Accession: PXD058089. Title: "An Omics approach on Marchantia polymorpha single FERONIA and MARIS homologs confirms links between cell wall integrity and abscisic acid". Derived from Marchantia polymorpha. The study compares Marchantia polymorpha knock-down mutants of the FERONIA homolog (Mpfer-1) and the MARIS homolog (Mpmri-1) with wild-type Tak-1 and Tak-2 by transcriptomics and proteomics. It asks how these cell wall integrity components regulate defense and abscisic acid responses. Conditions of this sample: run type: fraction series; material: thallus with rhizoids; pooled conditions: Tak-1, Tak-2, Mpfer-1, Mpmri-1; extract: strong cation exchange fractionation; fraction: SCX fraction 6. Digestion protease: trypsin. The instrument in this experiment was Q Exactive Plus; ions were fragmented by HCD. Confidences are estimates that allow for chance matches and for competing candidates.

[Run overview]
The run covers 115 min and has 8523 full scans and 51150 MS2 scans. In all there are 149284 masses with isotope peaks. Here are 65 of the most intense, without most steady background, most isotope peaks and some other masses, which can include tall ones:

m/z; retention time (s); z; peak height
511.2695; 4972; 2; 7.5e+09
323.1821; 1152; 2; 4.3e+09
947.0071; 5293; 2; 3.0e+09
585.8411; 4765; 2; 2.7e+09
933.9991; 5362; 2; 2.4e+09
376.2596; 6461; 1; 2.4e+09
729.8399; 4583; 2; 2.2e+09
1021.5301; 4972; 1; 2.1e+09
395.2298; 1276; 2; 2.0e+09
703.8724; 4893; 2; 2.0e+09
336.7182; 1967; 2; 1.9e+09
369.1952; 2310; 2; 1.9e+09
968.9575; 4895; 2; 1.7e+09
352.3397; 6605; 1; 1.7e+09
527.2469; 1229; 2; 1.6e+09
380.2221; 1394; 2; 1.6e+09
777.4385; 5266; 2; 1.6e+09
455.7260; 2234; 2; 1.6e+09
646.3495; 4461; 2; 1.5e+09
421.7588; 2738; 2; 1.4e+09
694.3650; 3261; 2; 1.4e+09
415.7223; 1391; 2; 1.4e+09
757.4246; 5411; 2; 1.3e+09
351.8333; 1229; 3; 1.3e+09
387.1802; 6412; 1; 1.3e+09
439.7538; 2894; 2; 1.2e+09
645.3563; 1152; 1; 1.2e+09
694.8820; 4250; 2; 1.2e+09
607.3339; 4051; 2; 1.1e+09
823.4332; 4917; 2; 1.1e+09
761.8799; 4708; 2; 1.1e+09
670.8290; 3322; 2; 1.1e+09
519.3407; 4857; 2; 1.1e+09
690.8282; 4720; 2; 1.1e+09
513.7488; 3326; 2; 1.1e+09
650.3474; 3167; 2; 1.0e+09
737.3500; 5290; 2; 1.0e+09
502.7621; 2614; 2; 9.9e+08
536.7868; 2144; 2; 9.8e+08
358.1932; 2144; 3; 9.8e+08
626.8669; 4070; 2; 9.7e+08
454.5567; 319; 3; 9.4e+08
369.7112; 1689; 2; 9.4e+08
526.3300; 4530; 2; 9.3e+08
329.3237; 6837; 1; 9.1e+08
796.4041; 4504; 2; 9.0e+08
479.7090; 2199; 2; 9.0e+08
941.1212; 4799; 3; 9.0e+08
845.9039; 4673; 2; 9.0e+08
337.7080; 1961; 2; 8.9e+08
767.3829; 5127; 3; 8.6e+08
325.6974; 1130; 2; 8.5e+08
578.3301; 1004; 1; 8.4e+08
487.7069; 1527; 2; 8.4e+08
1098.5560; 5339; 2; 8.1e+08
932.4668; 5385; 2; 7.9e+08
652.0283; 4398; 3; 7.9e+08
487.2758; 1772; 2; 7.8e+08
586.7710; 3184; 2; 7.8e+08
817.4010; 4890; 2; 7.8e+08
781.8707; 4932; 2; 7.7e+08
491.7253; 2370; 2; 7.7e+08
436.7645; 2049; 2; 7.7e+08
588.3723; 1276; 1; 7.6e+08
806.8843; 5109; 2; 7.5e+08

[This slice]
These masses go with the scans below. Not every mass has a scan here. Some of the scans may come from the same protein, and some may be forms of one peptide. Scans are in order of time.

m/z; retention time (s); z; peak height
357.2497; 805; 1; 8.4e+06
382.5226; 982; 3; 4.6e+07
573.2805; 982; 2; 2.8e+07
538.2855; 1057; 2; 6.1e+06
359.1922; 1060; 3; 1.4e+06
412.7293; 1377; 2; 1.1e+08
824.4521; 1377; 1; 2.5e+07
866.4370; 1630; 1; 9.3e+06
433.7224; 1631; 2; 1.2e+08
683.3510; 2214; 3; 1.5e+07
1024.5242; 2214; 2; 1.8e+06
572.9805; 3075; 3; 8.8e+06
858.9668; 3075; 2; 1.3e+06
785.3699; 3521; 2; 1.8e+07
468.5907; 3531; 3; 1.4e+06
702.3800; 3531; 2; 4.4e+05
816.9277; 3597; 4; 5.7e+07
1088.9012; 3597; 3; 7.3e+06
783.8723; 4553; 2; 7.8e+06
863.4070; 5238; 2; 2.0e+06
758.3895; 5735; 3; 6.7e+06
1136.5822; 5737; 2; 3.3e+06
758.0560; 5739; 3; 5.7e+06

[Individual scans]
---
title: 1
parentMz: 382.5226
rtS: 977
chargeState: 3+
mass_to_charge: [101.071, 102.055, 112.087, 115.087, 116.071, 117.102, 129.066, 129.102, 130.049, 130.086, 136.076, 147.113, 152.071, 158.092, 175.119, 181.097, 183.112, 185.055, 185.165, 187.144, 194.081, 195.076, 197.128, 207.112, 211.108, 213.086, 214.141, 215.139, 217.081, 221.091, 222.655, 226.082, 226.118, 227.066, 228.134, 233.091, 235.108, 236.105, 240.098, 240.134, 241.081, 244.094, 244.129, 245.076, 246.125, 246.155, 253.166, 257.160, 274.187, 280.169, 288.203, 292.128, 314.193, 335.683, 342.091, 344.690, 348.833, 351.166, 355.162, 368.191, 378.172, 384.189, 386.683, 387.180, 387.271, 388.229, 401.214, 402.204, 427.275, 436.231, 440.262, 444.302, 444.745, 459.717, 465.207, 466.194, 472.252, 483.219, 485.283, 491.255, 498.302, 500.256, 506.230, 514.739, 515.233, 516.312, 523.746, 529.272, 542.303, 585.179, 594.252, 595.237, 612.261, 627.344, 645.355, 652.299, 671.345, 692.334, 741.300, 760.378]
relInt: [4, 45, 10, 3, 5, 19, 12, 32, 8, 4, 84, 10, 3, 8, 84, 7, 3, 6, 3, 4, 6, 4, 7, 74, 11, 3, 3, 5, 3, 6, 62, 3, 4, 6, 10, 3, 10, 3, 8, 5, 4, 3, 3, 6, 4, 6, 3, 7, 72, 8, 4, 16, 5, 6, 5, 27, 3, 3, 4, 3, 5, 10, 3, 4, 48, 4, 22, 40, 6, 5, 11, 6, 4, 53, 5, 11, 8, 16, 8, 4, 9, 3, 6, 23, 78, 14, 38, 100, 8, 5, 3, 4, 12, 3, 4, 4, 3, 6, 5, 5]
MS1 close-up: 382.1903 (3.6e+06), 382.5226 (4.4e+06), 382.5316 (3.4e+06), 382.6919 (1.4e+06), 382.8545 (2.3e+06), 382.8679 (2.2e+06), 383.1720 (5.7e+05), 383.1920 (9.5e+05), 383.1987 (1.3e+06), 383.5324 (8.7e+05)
Labelled peaks: 175.119: y1 +R | 444.302: y3 +LR | 222.655: y3++ | 280.169: y4++ +D | 344.690: y5++ +E | 402.204: y6++ +D | 459.717: y7++ +D | 523.746: y8++ +Q | 228.134: b2 +VQ | 158.092: y1-NH3 | 314.193: y2-NH3 | 427.275: y3-NH3 | 214.141: y3-NH3++ | 542.303: y4-NH3 | 671.345: y5-NH3 | 335.683: y5-H2O++ | 514.739: y8-H2O++ | 515.233: y8-NH3++ | 211.108: b2-NH3 | 101.071: immonium Q | 102.055: immonium E | 112.087: immonium R-NH3
Rank 1: VQDDEDLRR [99%]
Source protein: MI domain-containing protein (MARPO_0154s0021, A0A2R6W4L9)

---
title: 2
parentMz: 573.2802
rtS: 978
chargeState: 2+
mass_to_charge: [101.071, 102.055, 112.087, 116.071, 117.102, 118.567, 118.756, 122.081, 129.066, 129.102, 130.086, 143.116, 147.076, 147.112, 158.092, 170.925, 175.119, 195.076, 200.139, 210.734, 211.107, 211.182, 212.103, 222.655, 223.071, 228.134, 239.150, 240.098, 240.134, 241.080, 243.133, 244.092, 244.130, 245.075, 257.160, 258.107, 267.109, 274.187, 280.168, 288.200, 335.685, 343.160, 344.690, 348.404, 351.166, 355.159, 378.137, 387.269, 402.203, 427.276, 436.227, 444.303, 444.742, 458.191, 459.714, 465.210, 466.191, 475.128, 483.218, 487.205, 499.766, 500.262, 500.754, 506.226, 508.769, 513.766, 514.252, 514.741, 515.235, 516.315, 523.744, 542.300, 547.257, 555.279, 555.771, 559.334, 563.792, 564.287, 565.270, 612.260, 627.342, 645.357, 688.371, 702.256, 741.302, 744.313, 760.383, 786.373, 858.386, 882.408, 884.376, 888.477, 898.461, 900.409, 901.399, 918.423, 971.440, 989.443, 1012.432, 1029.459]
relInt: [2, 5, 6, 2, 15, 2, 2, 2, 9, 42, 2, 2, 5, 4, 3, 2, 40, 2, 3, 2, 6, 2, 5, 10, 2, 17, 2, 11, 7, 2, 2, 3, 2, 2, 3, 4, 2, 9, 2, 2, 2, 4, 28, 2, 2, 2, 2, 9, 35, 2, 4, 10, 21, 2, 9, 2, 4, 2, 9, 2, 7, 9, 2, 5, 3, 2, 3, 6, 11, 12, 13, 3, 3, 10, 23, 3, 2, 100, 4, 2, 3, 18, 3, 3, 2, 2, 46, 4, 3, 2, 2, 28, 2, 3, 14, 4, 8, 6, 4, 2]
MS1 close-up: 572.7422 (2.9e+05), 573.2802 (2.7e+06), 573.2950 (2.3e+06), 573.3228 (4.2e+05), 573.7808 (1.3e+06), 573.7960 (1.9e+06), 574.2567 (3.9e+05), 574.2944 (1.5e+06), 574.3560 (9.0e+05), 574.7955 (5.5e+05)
The same neutral mass as scan 1, at another charge and at about the same time. Shared peaks include scan 1's b2, y1, y3, y4++, y5++, y6++, y7++ and y8++.
Labelled peaks: 175.119: y1 +R | 444.303: y3 +LR | 559.334: y4 +D | 280.168: y4++ | 688.371: y5 +E | 344.690: y5++ | 402.203: y6++ +D | 918.423: y7 +D | 459.714: y7++ | 523.744: y8++ +Q | 228.134: b2 +VQ | 343.160: b3 +D | 458.191: b4 +D | 702.256: b6 +ED | 971.440: b8 +LR | 158.092: y1-NH3 | 427.276: y3-NH3 | 542.300: y4-NH3 | 335.685: y5-H2O++ | 786.373: y6-NH3 | 900.409: y7-H2O | 901.399: y7-NH3 | 1029.459: y8-NH3 | 514.741: y8-H2O++ | 515.235: y8-NH3++ | 211.107: b2-NH3 | 200.139: a2 | 475.128: DDED internal | 101.071: immonium Q | 102.055: immonium E | 112.087: immonium R-NH3
Rank 1: VQDDEDLRR [99%]
Source protein: MI domain-containing protein (MARPO_0154s0021, A0A2R6W4L9)

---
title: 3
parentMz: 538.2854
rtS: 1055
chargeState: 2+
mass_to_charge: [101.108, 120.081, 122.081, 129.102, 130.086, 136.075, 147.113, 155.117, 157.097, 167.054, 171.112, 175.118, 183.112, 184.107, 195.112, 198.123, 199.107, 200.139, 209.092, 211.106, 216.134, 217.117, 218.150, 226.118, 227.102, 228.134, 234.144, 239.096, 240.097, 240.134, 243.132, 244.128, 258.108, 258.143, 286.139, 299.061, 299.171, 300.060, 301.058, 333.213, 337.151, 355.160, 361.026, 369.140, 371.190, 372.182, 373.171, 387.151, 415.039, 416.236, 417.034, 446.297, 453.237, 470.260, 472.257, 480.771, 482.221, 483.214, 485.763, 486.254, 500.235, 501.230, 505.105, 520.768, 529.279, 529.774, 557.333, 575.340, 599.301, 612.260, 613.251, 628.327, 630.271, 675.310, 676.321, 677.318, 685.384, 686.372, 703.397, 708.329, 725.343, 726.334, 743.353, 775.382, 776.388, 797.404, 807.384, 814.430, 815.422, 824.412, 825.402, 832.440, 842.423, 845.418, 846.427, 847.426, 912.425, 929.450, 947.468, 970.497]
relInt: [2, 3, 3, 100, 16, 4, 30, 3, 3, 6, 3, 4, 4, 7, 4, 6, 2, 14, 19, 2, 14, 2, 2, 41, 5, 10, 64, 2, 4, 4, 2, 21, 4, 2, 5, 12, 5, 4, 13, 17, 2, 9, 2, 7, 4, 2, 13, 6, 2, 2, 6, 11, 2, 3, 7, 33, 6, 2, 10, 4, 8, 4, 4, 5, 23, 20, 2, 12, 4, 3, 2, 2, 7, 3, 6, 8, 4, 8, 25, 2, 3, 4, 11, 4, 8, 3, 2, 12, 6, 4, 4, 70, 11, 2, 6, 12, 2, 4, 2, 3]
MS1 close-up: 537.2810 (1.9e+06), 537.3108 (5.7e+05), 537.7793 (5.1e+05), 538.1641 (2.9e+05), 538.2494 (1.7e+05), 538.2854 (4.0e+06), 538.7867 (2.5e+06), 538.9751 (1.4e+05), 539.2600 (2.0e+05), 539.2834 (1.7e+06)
Labelled peaks: 147.113: y1 +K | 234.144: y2 +S | 333.213: y3 +V | 446.297: y4 +L | 575.340: y5 +E | 703.397: y6 +Q | 832.440: y7 +E | 480.771: y8++ +K | 244.128: b2 +DK | 373.171: b3 +E | 501.230: b4 +Q | 630.271: b5 +E | 743.353: b6 +L | 372.182: b6++ | 842.423: b7 +V | 929.450: b8 +S | 129.102: y1-H2O | 130.086: y1-NH3 | 217.117: y2-NH3 | 557.333: y5-H2O | 685.384: y6-H2O | 686.372: y6-NH3 | 814.430: y7-H2O | 472.257: y8-NH3++ | 226.118: b2-H2O | 227.102: b2-NH3 | 355.160: b3-H2O | 483.214: b4-H2O | 612.260: b5-H2O | 613.251: b5-NH3 | 725.343: b6-H2O | 726.334: b6-NH3 | 824.412: b7-H2O | 825.402: b7-NH3 | 912.425: b8-NH3 | 216.134: a2 | 529.279: precursor-H2O++ | 529.774: precursor-NH3++ | 240.097: EQ-H2O internal | 240.134: KE-H2O internal | 243.132: EL internal | 258.108: EQ internal | 258.143: KE internal | 369.140: EQE-H2O internal | 371.190: QEL internal | 387.151: EQE internal | 470.260: QELV internal | 500.235: EQEL internal | 101.108: immonium K
Rank 1: DKEQELVSK [99%]
Source protein: MI domain-containing protein (MARPO_0154s0021, A0A2R6W4L9)

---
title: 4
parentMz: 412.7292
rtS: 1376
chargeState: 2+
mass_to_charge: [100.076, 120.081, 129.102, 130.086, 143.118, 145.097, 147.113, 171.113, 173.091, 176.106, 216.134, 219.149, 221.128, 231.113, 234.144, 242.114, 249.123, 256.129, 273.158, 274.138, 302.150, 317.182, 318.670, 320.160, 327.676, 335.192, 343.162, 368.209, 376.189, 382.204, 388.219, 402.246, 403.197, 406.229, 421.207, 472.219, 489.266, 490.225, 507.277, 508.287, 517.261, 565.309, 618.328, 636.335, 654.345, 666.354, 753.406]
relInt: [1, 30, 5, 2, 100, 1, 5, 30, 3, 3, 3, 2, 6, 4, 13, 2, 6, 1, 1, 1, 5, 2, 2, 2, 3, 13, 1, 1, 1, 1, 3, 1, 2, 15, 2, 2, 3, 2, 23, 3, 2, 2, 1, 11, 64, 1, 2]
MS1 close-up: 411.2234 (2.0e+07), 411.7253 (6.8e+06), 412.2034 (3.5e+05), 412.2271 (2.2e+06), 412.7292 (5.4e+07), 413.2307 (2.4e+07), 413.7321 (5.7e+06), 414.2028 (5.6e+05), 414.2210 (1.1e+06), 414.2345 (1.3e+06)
Labelled peaks: 147.113: y1 +K | 234.144: y2 +S | 335.192: y3 +T | 406.229: y4 +A | 507.277: y5 +T | 654.345: y6 +F | 327.676: y6++ | 753.406: y7 +V | 171.113: b2 +AV | 129.102: y1-H2O | 130.086: y1-NH3 | 216.134: y2-H2O | 317.182: y3-H2O | 388.219: y4-H2O | 489.266: y5-H2O | 636.335: y6-H2O | 318.670: y6-H2O++ | 368.209: y7-H2O++ | 143.118: a2 | 145.097: TA-CO internal | 173.091: TA internal | 221.128: FT-CO internal | 231.113: FT-H2O internal | 249.123: FT internal | 256.129: TAT-H2O internal | 274.138: TAT internal | 302.150: FTA-H2O internal | 320.160: FTA internal | 421.207: FTAT internal | 120.081: immonium F
Rank 1: AVFTATSK [99%]
Source protein: MI domain-containing protein (MARPO_0154s0021, A0A2R6W4L9)

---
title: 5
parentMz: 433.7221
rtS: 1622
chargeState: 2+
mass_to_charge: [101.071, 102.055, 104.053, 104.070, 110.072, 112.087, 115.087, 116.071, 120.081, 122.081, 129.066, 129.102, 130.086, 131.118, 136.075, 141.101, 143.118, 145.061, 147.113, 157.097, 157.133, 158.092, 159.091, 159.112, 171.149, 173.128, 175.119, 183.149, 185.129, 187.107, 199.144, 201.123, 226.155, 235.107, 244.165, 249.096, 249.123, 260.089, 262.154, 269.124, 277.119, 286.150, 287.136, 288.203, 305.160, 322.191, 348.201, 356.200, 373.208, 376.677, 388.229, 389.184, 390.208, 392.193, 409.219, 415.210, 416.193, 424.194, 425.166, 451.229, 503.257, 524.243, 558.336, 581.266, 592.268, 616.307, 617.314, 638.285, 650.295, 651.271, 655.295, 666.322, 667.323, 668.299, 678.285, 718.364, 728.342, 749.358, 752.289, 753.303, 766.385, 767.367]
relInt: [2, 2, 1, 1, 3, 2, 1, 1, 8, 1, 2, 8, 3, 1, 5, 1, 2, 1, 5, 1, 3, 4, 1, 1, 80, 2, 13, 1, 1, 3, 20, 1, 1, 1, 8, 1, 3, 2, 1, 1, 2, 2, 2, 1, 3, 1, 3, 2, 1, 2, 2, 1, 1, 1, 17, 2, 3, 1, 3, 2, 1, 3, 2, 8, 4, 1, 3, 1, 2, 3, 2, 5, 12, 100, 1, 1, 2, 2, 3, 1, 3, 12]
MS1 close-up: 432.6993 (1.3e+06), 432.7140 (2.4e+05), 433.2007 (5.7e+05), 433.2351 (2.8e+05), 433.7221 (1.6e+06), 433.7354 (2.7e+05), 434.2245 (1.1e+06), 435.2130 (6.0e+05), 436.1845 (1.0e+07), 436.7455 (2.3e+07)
Labelled peaks: 175.119: y1 +R | 322.191: y2 +F | 409.219: y3 +S | 524.243: y4 +D | 581.266: y5 +G | 668.299: y6 +S | 767.367: y7 +V | 199.144: b2 +VV | 158.092: y1-NH3 | 305.160: y2-NH3 | 392.193: y3-NH3 | 650.295: y6-H2O | 651.271: y6-NH3 | 749.358: y7-H2O | 171.149: a2 | 145.061: SG internal | 159.112: VS-CO internal | 187.107: VS internal | 235.107: SF internal | 260.089: SGD internal | 112.087: immonium R-NH3 | 120.081: immonium F
Rank 1: VVSGDSFR [99%]
Source protein: MI domain-containing protein (MARPO_0154s0021, A0A2R6W4L9)

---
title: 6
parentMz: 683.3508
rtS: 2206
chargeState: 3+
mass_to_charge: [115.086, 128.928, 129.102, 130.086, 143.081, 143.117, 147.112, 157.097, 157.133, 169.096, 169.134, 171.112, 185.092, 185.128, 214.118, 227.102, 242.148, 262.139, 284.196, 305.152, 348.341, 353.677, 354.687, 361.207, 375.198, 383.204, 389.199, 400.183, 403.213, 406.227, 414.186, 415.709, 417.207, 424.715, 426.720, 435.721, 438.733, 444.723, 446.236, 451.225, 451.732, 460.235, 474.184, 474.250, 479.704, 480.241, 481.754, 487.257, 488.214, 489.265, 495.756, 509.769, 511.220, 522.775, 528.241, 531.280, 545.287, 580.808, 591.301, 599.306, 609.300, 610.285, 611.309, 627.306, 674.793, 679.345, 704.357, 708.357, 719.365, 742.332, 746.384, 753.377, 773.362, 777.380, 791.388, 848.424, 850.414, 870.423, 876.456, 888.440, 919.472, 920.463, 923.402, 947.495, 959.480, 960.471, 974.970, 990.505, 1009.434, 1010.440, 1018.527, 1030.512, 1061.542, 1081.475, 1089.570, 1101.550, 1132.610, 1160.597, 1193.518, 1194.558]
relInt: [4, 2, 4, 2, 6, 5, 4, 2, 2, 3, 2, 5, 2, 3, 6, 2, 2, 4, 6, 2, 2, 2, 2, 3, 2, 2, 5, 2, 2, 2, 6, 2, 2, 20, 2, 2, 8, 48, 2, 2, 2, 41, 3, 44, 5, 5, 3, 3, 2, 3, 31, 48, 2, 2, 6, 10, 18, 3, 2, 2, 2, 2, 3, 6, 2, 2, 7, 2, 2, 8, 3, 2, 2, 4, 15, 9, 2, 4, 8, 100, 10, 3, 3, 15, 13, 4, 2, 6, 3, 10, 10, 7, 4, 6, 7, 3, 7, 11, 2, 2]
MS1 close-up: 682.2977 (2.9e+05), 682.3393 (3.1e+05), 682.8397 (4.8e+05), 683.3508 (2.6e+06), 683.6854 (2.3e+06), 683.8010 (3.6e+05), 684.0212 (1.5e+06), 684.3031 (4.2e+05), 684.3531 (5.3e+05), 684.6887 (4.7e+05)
Labelled peaks: 147.112: y1 +K | 262.139: y2 +D | 361.207: y3 +V | 489.265: y4 +Q | 704.357: y6 +SQ | 791.388: y7 +S | 888.440: y8 +P | 444.723: y8++ | 959.480: y9 +A | 480.241: y9++ | 1030.512: y10 +A | 1101.550: y11 +A | 719.365: y15++ | 611.309: b5 | 354.687: b6++ +P | 403.213: b7++ +P | 876.456: b8 +A | 438.733: b8++ | 947.495: b9 +A | 474.250: b9++ | 1018.527: b10 +A | 509.769: b10++ | 1089.570: b11 +A | 545.287: b11++ | 1160.597: b12 +A | 580.808: b12++ | 129.102: y1-H2O | 130.086: y1-NH3 | 599.306: y5-H2O | 870.423: y8-H2O | 435.721: y8-H2O++ | 169.134: a2 | 1132.610: a12 | 115.086: AA-CO internal | 143.081: AA internal | 157.097: PS-CO internal | 169.096: PA internal | 185.092: PS internal | 214.118: AAA internal | 227.102: PE internal | 383.204: PER internal | 400.183: PSSQ internal | 528.241: PSSQQ internal | 609.300: PEREP internal | 627.306: PSSQQV internal
Rank 1: VPEREPPAAAAAPSSQQVDK [99%]
Source protein: MI domain-containing protein (MARPO_0154s0021, A0A2R6W4L9)

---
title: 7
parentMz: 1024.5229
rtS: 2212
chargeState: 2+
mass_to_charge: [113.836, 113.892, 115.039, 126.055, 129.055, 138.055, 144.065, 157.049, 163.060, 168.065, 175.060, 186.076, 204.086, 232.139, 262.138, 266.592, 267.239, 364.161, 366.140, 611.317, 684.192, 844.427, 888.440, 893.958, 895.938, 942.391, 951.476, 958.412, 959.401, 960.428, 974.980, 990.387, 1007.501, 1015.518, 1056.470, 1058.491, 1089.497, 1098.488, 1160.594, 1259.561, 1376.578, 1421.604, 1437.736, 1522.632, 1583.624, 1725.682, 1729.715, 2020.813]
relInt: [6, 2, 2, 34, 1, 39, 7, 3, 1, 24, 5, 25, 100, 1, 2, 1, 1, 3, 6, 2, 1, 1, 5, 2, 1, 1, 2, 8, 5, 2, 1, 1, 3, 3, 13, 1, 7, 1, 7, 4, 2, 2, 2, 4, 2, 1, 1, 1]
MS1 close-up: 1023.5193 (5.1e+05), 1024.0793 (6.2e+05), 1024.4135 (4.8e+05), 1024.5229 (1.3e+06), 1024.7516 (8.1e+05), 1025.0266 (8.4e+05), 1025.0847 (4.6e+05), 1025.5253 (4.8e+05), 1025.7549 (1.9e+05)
The same neutral mass as scan 6, in a different charge state and at about the same time. Recurring here: scan 6's b5, b12, y2 and y8.
Labelled peaks: 262.138: y2 +DK | 888.440: y8 | 1437.736: y15 | 974.980: y19++ | 611.317: b5 | 1160.594: b12 | 844.427: b17++ | 893.958: b18++ +V | 951.476: b19++ +D | 1015.518: precursor-H2O++
Rank 1: VPEREPPAAAAAPSSQQVDK [90%]
Source protein: MI domain-containing protein (MARPO_0154s0021, A0A2R6W4L9)

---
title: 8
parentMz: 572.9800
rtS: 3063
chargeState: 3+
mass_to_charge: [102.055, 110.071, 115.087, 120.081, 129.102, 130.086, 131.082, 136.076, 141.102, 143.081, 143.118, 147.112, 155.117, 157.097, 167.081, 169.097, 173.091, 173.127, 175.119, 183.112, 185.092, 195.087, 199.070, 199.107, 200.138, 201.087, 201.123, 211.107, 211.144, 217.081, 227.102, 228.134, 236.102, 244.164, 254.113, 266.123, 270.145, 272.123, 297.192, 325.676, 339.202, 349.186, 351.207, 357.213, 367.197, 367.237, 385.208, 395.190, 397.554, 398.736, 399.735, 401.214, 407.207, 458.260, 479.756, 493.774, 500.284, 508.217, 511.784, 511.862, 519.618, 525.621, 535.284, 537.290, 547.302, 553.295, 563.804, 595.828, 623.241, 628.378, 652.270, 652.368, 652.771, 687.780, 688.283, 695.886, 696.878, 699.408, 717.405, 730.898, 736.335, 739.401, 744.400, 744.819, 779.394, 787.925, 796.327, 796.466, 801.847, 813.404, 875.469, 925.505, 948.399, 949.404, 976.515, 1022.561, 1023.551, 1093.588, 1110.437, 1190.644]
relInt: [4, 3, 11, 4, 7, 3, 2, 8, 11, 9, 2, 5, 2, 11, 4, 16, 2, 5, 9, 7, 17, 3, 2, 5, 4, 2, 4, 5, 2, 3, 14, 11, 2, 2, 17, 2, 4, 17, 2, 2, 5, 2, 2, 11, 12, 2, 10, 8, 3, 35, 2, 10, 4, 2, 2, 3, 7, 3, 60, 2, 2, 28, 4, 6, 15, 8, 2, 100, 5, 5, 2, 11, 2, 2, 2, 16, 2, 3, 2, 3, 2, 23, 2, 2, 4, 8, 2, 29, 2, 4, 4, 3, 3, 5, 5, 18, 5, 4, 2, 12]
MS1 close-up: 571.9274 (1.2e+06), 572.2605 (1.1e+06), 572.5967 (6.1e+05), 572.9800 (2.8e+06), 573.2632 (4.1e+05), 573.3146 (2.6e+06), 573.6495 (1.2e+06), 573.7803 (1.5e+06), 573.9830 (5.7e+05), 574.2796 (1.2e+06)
Labelled peaks: 175.119: y1 +R | 401.214: y3 +PE | 500.284: y4 +V | 628.378: y5 +K | 699.408: y6 +A | 796.466: y7 +P | 398.736: y7++ | 925.505: y8 +E | 1022.561: y9 +P | 511.784: y9++ | 1093.588: y10 +A | 547.302: y10++ | 1190.644: y11 +P | 595.828: y11++ | 652.368: y12++ +L | 695.886: y13++ +S | 739.401: y14++ +S | 787.925: y15++ +P | 525.621: y15+++ | 143.081: b2 +AA | 115.087: a2 | 141.102: AP-CO internal | 157.097: PS-CO internal | 167.081: PS-H2O internal | 169.097: AP internal | 173.127: SL-CO internal | 183.112: SL-H2O internal | 185.092: PS internal | 199.107: PE-CO internal | 200.138: AK internal | 201.123: SL internal | 211.144: LP internal | 227.102: PE internal | 254.113: PSS-H2O internal | 272.123: PSS internal | 297.192: PAK internal | 385.208: PSSL internal | 395.190: PAPE internal | 553.295: PSSLPA internal | 102.055: immonium E
Rank 1: AAPSSLPAPEPAKVPER [99%]
Source protein: MI domain-containing protein (MARPO_0154s0021, A0A2R6W4L9)

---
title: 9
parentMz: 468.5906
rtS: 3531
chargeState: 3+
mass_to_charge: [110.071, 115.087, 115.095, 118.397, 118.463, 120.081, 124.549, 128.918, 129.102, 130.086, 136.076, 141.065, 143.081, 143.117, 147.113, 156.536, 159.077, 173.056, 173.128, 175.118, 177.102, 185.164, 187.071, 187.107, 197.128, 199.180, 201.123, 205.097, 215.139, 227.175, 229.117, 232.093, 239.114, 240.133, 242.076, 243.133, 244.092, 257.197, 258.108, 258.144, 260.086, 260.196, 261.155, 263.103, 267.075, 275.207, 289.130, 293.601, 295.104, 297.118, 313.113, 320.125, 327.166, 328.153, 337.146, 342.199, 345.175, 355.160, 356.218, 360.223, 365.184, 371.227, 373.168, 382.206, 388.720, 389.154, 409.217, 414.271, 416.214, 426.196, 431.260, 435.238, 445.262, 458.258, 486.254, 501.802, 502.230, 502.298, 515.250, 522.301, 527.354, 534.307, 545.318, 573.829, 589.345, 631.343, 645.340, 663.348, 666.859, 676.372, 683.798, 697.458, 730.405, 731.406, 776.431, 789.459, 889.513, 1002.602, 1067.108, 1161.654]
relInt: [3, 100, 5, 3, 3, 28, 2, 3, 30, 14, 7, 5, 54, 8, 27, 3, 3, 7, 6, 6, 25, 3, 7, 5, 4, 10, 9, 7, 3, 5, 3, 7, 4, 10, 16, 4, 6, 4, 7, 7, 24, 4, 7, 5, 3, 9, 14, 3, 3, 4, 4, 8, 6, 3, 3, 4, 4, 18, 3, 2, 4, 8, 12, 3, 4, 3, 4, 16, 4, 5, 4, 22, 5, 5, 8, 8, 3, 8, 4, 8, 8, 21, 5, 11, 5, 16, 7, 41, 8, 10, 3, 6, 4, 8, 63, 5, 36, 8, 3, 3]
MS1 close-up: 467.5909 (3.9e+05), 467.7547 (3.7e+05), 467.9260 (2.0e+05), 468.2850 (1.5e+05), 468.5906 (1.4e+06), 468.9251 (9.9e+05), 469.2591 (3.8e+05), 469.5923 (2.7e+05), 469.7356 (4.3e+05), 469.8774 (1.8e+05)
Labelled peaks: 147.113: y1 +K | 275.207: y2 +K | 435.238: y3 +C(+57.02) | 534.307: y4 +V | 663.348: y5 +E | 776.431: y6 +I | 388.720: y6++ | 889.513: y7 +L | 445.262: y7++ | 1002.602: y8 +L | 501.802: y8++ | 545.318: y9++ +S | 573.829: y10++ +G | 631.343: y11++ +D | 666.859: y12++ +A | 143.081: b2 +AA | 258.108: b3 +D | 515.250: b6 +GSL | 129.102: y1-H2O | 130.086: y1-NH3 | 257.197: y2-H2O | 645.340: y5-H2O | 297.118: b4-H2O | 115.087: a2 | 159.077: AD-CO internal | 173.056: DG internal | 173.128: SL-CO internal | 187.071: AD internal | 199.180: LL-CO internal | 201.123: SL internal | 215.139: IE-CO internal | 227.175: LL internal | 229.117: EV internal | 240.133: GSL-H2O internal | 242.076: DGS-H2O internal | 243.133: IE internal | 244.092: ADG internal | 258.144: GSL internal | 260.086: DGS internal | 289.130: C(+57.02)K internal | 342.199: IEV internal | 356.218: LIE internal | 371.227: GSLL internal | 373.168: DGSL internal | 502.230: IEVC(+57.02) internal
Rank 1: AADGSLLIEVC(+57.02)KK [99%]
Source protein: MI domain-containing protein (MARPO_0154s0021, A0A2R6W4L9)

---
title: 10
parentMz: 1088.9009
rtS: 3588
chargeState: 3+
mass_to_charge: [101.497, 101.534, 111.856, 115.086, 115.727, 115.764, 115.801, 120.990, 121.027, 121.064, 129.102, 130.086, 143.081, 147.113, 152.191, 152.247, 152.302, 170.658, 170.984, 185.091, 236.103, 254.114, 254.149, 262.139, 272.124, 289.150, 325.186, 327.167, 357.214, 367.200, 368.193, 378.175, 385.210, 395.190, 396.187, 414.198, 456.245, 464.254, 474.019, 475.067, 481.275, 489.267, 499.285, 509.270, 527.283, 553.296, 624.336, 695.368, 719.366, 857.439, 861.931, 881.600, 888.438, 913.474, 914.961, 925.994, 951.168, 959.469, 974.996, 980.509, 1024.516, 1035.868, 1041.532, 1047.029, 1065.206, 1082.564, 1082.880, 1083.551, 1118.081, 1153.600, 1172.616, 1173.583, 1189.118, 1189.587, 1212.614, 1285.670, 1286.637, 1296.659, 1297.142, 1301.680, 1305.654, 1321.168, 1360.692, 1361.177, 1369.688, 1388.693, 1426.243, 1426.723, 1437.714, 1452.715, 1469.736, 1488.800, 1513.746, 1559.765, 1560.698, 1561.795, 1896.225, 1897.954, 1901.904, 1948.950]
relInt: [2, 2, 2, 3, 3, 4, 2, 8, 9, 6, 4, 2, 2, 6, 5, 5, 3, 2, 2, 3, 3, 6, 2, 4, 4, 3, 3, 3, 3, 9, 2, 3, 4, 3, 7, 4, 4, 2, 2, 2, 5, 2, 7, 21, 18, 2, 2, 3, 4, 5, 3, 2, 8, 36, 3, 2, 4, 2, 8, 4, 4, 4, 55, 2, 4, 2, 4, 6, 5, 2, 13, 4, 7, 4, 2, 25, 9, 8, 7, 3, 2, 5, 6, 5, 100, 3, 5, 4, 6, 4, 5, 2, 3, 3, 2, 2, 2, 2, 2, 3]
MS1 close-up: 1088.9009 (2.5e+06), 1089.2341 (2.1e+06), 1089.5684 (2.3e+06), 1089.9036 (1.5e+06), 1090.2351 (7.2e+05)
Relative to scan 7, the neutral mass is about 1216.65 Da heavier. The peaks in common include that scan's y2, y8, y15 and y19++.
Labelled peaks: 147.113: y1 +K | 262.139: y2 +D | 489.267: y4 +QV | 888.438: y8 | 959.469: y9 +A | 1437.714: y15 | 719.366: y15++ | 861.931: y17++ +RE | 1948.950: y19 +PE | 974.996: y19++ | 1024.516: y20++ +V | 1172.616: y23++ +PAK | 1285.670: y25++ +PE | 1321.168: y26++ +A | 1369.688: y27++ +P | 1426.243: y28++ +L | 1469.736: y29++ +S | 1561.795: y31++ +PS | 1041.532: y31+++ | 143.081: b2 +AA | 327.167: b4 +PS | 414.198: b5 +S | 527.283: b6 +L | 624.336: b7 +P | 695.368: b8 +A | 1047.029: b21++ | 1082.564: b22++ +A | 1118.081: b23++ +A | 1153.600: b24++ +A | 1189.118: b25++ +A | 1388.693: b29++ | 1452.715: b30++ +Q | 1559.765: b32++ +VD | 129.102: y1-H2O | 130.086: y1-NH3 | 1083.551: y11-H2O | 1360.692: y27-H2O++ | 1361.177: y27-NH3++ | 396.187: b5-H2O | 509.270: b6-H2O | 115.086: a2 | 499.285: a6 | 1082.880: precursor-H2O+++ | 185.091: PS internal | 254.114: PSS-H2O internal | 272.124: PSS internal | 395.190: PAPE internal | 553.296: PSSLPA internal
Rank 1: AAPSSLPAPEPAKVPEREPPAAAAAPSSQQVDK [99%]
Source protein: MI domain-containing protein (MARPO_0154s0021, A0A2R6W4L9)

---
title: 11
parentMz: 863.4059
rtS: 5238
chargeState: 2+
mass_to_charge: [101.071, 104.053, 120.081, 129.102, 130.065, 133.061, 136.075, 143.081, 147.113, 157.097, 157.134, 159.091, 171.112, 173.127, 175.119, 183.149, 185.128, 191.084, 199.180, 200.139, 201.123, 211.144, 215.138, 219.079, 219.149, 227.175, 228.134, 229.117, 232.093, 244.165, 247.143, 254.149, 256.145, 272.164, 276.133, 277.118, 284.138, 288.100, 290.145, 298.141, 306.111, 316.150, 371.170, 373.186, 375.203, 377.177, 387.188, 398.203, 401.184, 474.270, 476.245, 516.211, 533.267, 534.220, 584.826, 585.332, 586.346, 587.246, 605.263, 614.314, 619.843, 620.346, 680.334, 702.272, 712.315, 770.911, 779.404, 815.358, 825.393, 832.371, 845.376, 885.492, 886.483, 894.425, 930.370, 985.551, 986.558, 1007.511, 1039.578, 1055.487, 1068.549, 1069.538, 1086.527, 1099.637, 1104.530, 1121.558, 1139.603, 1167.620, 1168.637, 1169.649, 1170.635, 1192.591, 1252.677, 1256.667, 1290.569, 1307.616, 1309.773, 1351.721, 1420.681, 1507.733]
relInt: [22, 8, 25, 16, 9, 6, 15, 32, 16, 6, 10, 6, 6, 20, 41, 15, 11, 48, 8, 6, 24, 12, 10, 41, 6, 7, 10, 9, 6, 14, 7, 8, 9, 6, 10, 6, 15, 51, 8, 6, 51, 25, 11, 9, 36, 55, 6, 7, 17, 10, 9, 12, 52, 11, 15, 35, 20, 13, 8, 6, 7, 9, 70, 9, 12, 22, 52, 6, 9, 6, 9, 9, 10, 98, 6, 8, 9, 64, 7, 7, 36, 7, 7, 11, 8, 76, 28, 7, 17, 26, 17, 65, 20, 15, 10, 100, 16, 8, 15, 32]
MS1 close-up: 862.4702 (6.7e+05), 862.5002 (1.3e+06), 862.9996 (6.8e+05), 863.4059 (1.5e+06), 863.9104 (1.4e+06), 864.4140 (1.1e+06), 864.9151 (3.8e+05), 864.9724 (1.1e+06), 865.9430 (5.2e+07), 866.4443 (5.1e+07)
Labelled peaks: 175.119: y1 +R | 290.145: y2 +D | 377.177: y3 +S | 476.245: y4 +V | 533.267: y5 +G | 680.334: y6 +F | 779.404: y7 +V | 894.425: y8 +D | 1007.511: y9 +L | 1121.558: y10 +N | 1192.591: y11 +A | 1307.616: y12 +D | 1507.733: y14 +SL | 219.079: b2 +SM | 306.111: b3 +S | 534.220: b5 +LD | 605.263: b6 +A | 1104.530: y10-NH3 | 288.100: b3-H2O | 401.184: b4-H2O | 516.211: b5-H2O | 587.246: b6-H2O | 702.272: b7-NH3 | 815.358: b8-NH3 | 191.084: a2 | 129.102: GV-CO internal | 157.097: GV internal | 173.127: SL-CO internal | 200.139: NL-CO internal | 201.123: SL internal | 228.134: NL internal | 229.117: LD internal | 298.141: SLD-H2O internal | 316.150: SLD internal | 387.188: SLDA internal | 104.053: immonium M | 120.081: immonium F
Rank 1: SMSLDANLDVFGVSDR [99%]
Source protein: MI domain-containing protein (MARPO_0154s0021, A0A2R6W4L9)
Probable co-eluting peptide: VFQVIAPEGLEADIPK (2+, m/z 863.48): 147.113: y1 | 244.165: y2 | 247.143: b2 | 375.203: b3 | 474.270: b4 | 1068.549: y10 | 1252.677: y12

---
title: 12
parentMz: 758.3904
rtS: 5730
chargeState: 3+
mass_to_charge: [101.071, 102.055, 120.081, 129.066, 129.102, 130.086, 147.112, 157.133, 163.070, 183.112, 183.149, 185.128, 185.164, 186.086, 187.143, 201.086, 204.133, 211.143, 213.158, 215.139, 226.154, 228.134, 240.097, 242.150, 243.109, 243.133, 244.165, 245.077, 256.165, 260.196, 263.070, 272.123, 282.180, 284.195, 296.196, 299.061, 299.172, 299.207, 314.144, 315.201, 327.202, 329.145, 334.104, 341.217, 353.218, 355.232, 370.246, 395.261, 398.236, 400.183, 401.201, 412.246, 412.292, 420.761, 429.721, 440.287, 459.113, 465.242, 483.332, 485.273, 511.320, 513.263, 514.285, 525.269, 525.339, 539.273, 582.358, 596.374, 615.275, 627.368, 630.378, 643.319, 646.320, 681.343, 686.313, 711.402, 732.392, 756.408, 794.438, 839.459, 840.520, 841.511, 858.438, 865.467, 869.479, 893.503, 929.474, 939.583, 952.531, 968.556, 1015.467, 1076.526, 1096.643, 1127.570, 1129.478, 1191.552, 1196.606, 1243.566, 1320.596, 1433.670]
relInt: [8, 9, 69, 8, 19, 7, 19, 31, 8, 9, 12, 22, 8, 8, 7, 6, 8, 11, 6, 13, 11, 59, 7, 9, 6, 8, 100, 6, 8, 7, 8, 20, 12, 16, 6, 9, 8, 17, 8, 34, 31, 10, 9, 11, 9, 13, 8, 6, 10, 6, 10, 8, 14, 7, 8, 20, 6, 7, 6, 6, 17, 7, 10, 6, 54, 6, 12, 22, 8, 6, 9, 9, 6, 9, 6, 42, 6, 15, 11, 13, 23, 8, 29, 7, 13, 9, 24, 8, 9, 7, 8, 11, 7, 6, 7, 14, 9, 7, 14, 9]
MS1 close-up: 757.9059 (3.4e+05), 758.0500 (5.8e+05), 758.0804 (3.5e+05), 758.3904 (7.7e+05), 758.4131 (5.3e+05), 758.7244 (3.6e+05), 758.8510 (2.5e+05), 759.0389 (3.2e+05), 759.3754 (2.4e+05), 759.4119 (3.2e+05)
Labelled peaks: 147.112: y1 +K | 244.165: y2 +P | 315.201: y3 +A | 525.339: y5 +PL | 596.374: y6 +A | 858.438: y8 +M(+15.99)D | 429.721: y8++ | 929.474: y9 +A | 465.242: y9++ | 1076.526: y10 +F | 1191.552: y11 +D | 1320.596: y12 +E | 1433.670: y13 +L | 129.066: b2 +AG | 228.134: b3 +V | 327.202: b4 +V | 440.287: b5 +L | 511.320: b6 +A | 582.358: b7 +A | 711.402: b8 +E | 839.459: b9 +Q | 952.531: b10 +L | 1196.606: b12 +ED | 129.102: y1-H2O | 130.086: y1-NH3 | 226.154: y2-H2O | 794.438: y8-CH4SO | 1127.570: y11-CH4SO | 101.071: a2 | 299.207: a4 | 412.292: a5 | 157.133: LA-CO internal | 183.149: PL-CO internal | 185.128: LA internal | 185.164: VL-CO internal | 201.086: AE internal | 211.143: PL internal | 213.158: VL internal | 215.139: LE-CO internal | 242.150: QL internal | 243.133: LE internal | 245.077: ED internal | 256.165: GVV internal | 263.070: M(+15.99)D internal | 272.123: AAE internal | 282.180: APL internal | 284.195: VLA internal | 329.145: AEQ internal | 334.104: AM(+15.99)D internal | 353.218: APLA internal | 355.232: VLAA internal | 400.183: AAEQ internal | 102.055: immonium E | 120.081: immonium F
Rank 1: AGVVLAAEQLEDFAM(+15.99)DAPLAPK with an M+1 precursor [99%]
Source protein: MI domain-containing protein (MARPO_0154s0021, A0A2R6W4L9)

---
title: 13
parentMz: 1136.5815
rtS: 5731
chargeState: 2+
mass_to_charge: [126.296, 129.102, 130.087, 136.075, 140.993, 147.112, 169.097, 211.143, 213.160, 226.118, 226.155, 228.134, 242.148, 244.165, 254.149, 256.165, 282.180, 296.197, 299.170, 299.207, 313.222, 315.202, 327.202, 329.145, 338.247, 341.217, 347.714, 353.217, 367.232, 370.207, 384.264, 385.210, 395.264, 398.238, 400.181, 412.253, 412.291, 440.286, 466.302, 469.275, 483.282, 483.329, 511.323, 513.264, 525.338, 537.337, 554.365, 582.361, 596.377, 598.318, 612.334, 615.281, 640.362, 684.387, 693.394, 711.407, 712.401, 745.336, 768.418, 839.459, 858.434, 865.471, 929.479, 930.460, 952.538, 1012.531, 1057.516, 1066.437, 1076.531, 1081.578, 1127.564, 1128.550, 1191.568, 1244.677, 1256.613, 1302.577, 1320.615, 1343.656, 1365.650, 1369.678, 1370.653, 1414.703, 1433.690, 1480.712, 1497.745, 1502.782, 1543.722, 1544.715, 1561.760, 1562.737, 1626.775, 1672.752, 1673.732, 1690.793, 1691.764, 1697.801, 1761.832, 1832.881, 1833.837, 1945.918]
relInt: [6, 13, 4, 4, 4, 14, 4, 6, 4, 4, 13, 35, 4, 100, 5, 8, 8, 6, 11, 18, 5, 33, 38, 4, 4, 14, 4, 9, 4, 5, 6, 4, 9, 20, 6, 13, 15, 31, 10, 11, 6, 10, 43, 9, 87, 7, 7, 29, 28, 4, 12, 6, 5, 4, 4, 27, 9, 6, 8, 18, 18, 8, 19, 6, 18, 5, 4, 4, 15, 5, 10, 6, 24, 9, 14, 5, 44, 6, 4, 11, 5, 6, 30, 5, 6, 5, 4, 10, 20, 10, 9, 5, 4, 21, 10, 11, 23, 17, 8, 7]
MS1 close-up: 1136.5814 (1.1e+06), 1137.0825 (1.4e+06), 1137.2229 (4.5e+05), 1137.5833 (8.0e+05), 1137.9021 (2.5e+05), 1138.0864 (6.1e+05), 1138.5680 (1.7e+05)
Labelled peaks: 147.112: y1 +K | 244.165: y2 +P | 315.202: y3 +A | 525.338: y5 +PL | 596.377: y6 +A | 858.434: y8 +M(+15.99)D | 929.479: y9 +A | 1076.531: y10 +F | 1191.568: y11 +D | 1320.615: y12 +E | 1433.690: y13 +L | 1690.793: y15 +EQ | 1761.832: y16 +A | 1832.881: y17 +A | 228.134: b3 +AGV | 327.202: b4 +V | 440.286: b5 +L | 511.323: b6 +A | 582.361: b7 +A | 711.407: b8 +E | 839.459: b9 +Q | 952.538: b10 +L | 1081.578: b11 +E | 1414.703: b14 +DFA | 1561.760: b15 +M(+15.99) | 129.102: y1-H2O | 130.087: y1-NH3 | 226.155: y2-H2O | 865.471: y9-CH4SO | 1256.613: y12-CH4SO | 1497.745: y14-CH4SO | 693.394: b8-H2O | 1543.722: b15-H2O | 1544.715: b15-NH3 | 299.207: a4 | 412.291: a5 | 483.329: a6 | 554.365: a7 | 1127.564: precursor-H2O++ | 169.097: AP internal | 211.143: PL internal | 213.160: VL internal | 242.148: QL internal | 256.165: GVV internal | 282.180: APL internal | 329.145: AEQ internal | 353.217: APLA internal | 385.210: LAAE internal | 400.181: AAEQ internal
Rank 1: AGVVLAAEQLEDFAM(+15.99)DAPLAPK [99%]
Source protein: MI domain-containing protein (MARPO_0154s0021, A0A2R6W4L9)

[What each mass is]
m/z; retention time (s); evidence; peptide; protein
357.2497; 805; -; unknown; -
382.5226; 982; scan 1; VQDDEDLRR; MI domain-containing protein (A0A2R6W4L9)
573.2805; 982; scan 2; VQDDEDLRR; MI domain-containing protein (A0A2R6W4L9)
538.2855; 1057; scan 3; DKEQELVSK; MI domain-containing protein (A0A2R6W4L9)
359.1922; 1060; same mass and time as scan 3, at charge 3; DKEQELVSK; MI domain-containing protein (A0A2R6W4L9)
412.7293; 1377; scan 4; AVFTATSK; MI domain-containing protein (A0A2R6W4L9)
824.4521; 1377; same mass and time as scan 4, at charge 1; AVFTATSK; MI domain-containing protein (A0A2R6W4L9)
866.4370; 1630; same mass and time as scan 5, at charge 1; VVSGDSFR; MI domain-containing protein (A0A2R6W4L9)
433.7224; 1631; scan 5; VVSGDSFR; MI domain-containing protein (A0A2R6W4L9)
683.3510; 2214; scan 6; VPEREPPAAAAAPSSQQVDK; MI domain-containing protein (A0A2R6W4L9)
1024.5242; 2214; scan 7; VPEREPPAAAAAPSSQQVDK; MI domain-containing protein (A0A2R6W4L9)
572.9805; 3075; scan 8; AAPSSLPAPEPAKVPER; MI domain-containing protein (A0A2R6W4L9)
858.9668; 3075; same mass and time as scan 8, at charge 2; AAPSSLPAPEPAKVPER; MI domain-containing protein (A0A2R6W4L9)
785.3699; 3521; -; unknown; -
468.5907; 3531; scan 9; AADGSLLIEVC(+57.02)KK; MI domain-containing protein (A0A2R6W4L9)
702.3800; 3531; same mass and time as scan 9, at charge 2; AADGSLLIEVC(+57.02)KK; MI domain-containing protein (A0A2R6W4L9)
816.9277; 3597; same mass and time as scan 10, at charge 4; AAPSSLPAPEPAKVPEREPPAAAAAPSSQQVDK; MI domain-containing protein (A0A2R6W4L9)
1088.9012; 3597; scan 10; AAPSSLPAPEPAKVPEREPPAAAAAPSSQQVDK; MI domain-containing protein (A0A2R6W4L9)
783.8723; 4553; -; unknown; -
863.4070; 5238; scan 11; SMSLDANLDVFGVSDR; MI domain-containing protein (A0A2R6W4L9)
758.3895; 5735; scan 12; AGVVLAAEQLEDFAM(+15.99)DAPLAPK with an M+1 precursor; MI domain-containing protein (A0A2R6W4L9)
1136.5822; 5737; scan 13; AGVVLAAEQLEDFAM(+15.99)DAPLAPK; MI domain-containing protein (A0A2R6W4L9)
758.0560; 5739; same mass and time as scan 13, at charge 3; AGVVLAAEQLEDFAM(+15.99)DAPLAPK; MI domain-containing protein (A0A2R6W4L9)

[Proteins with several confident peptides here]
- Scans 1, 2, 3, 4, 5, 6, 7, 8, 9, 10, 11, 12 and 13: 10 peptides of MI domain-containing protein (MARPO_0154s0021, A0A2R6W4L9). These scans cover residues 645-677, 727-735, 745-774, 788-817 and 834-849 of its 868 residues.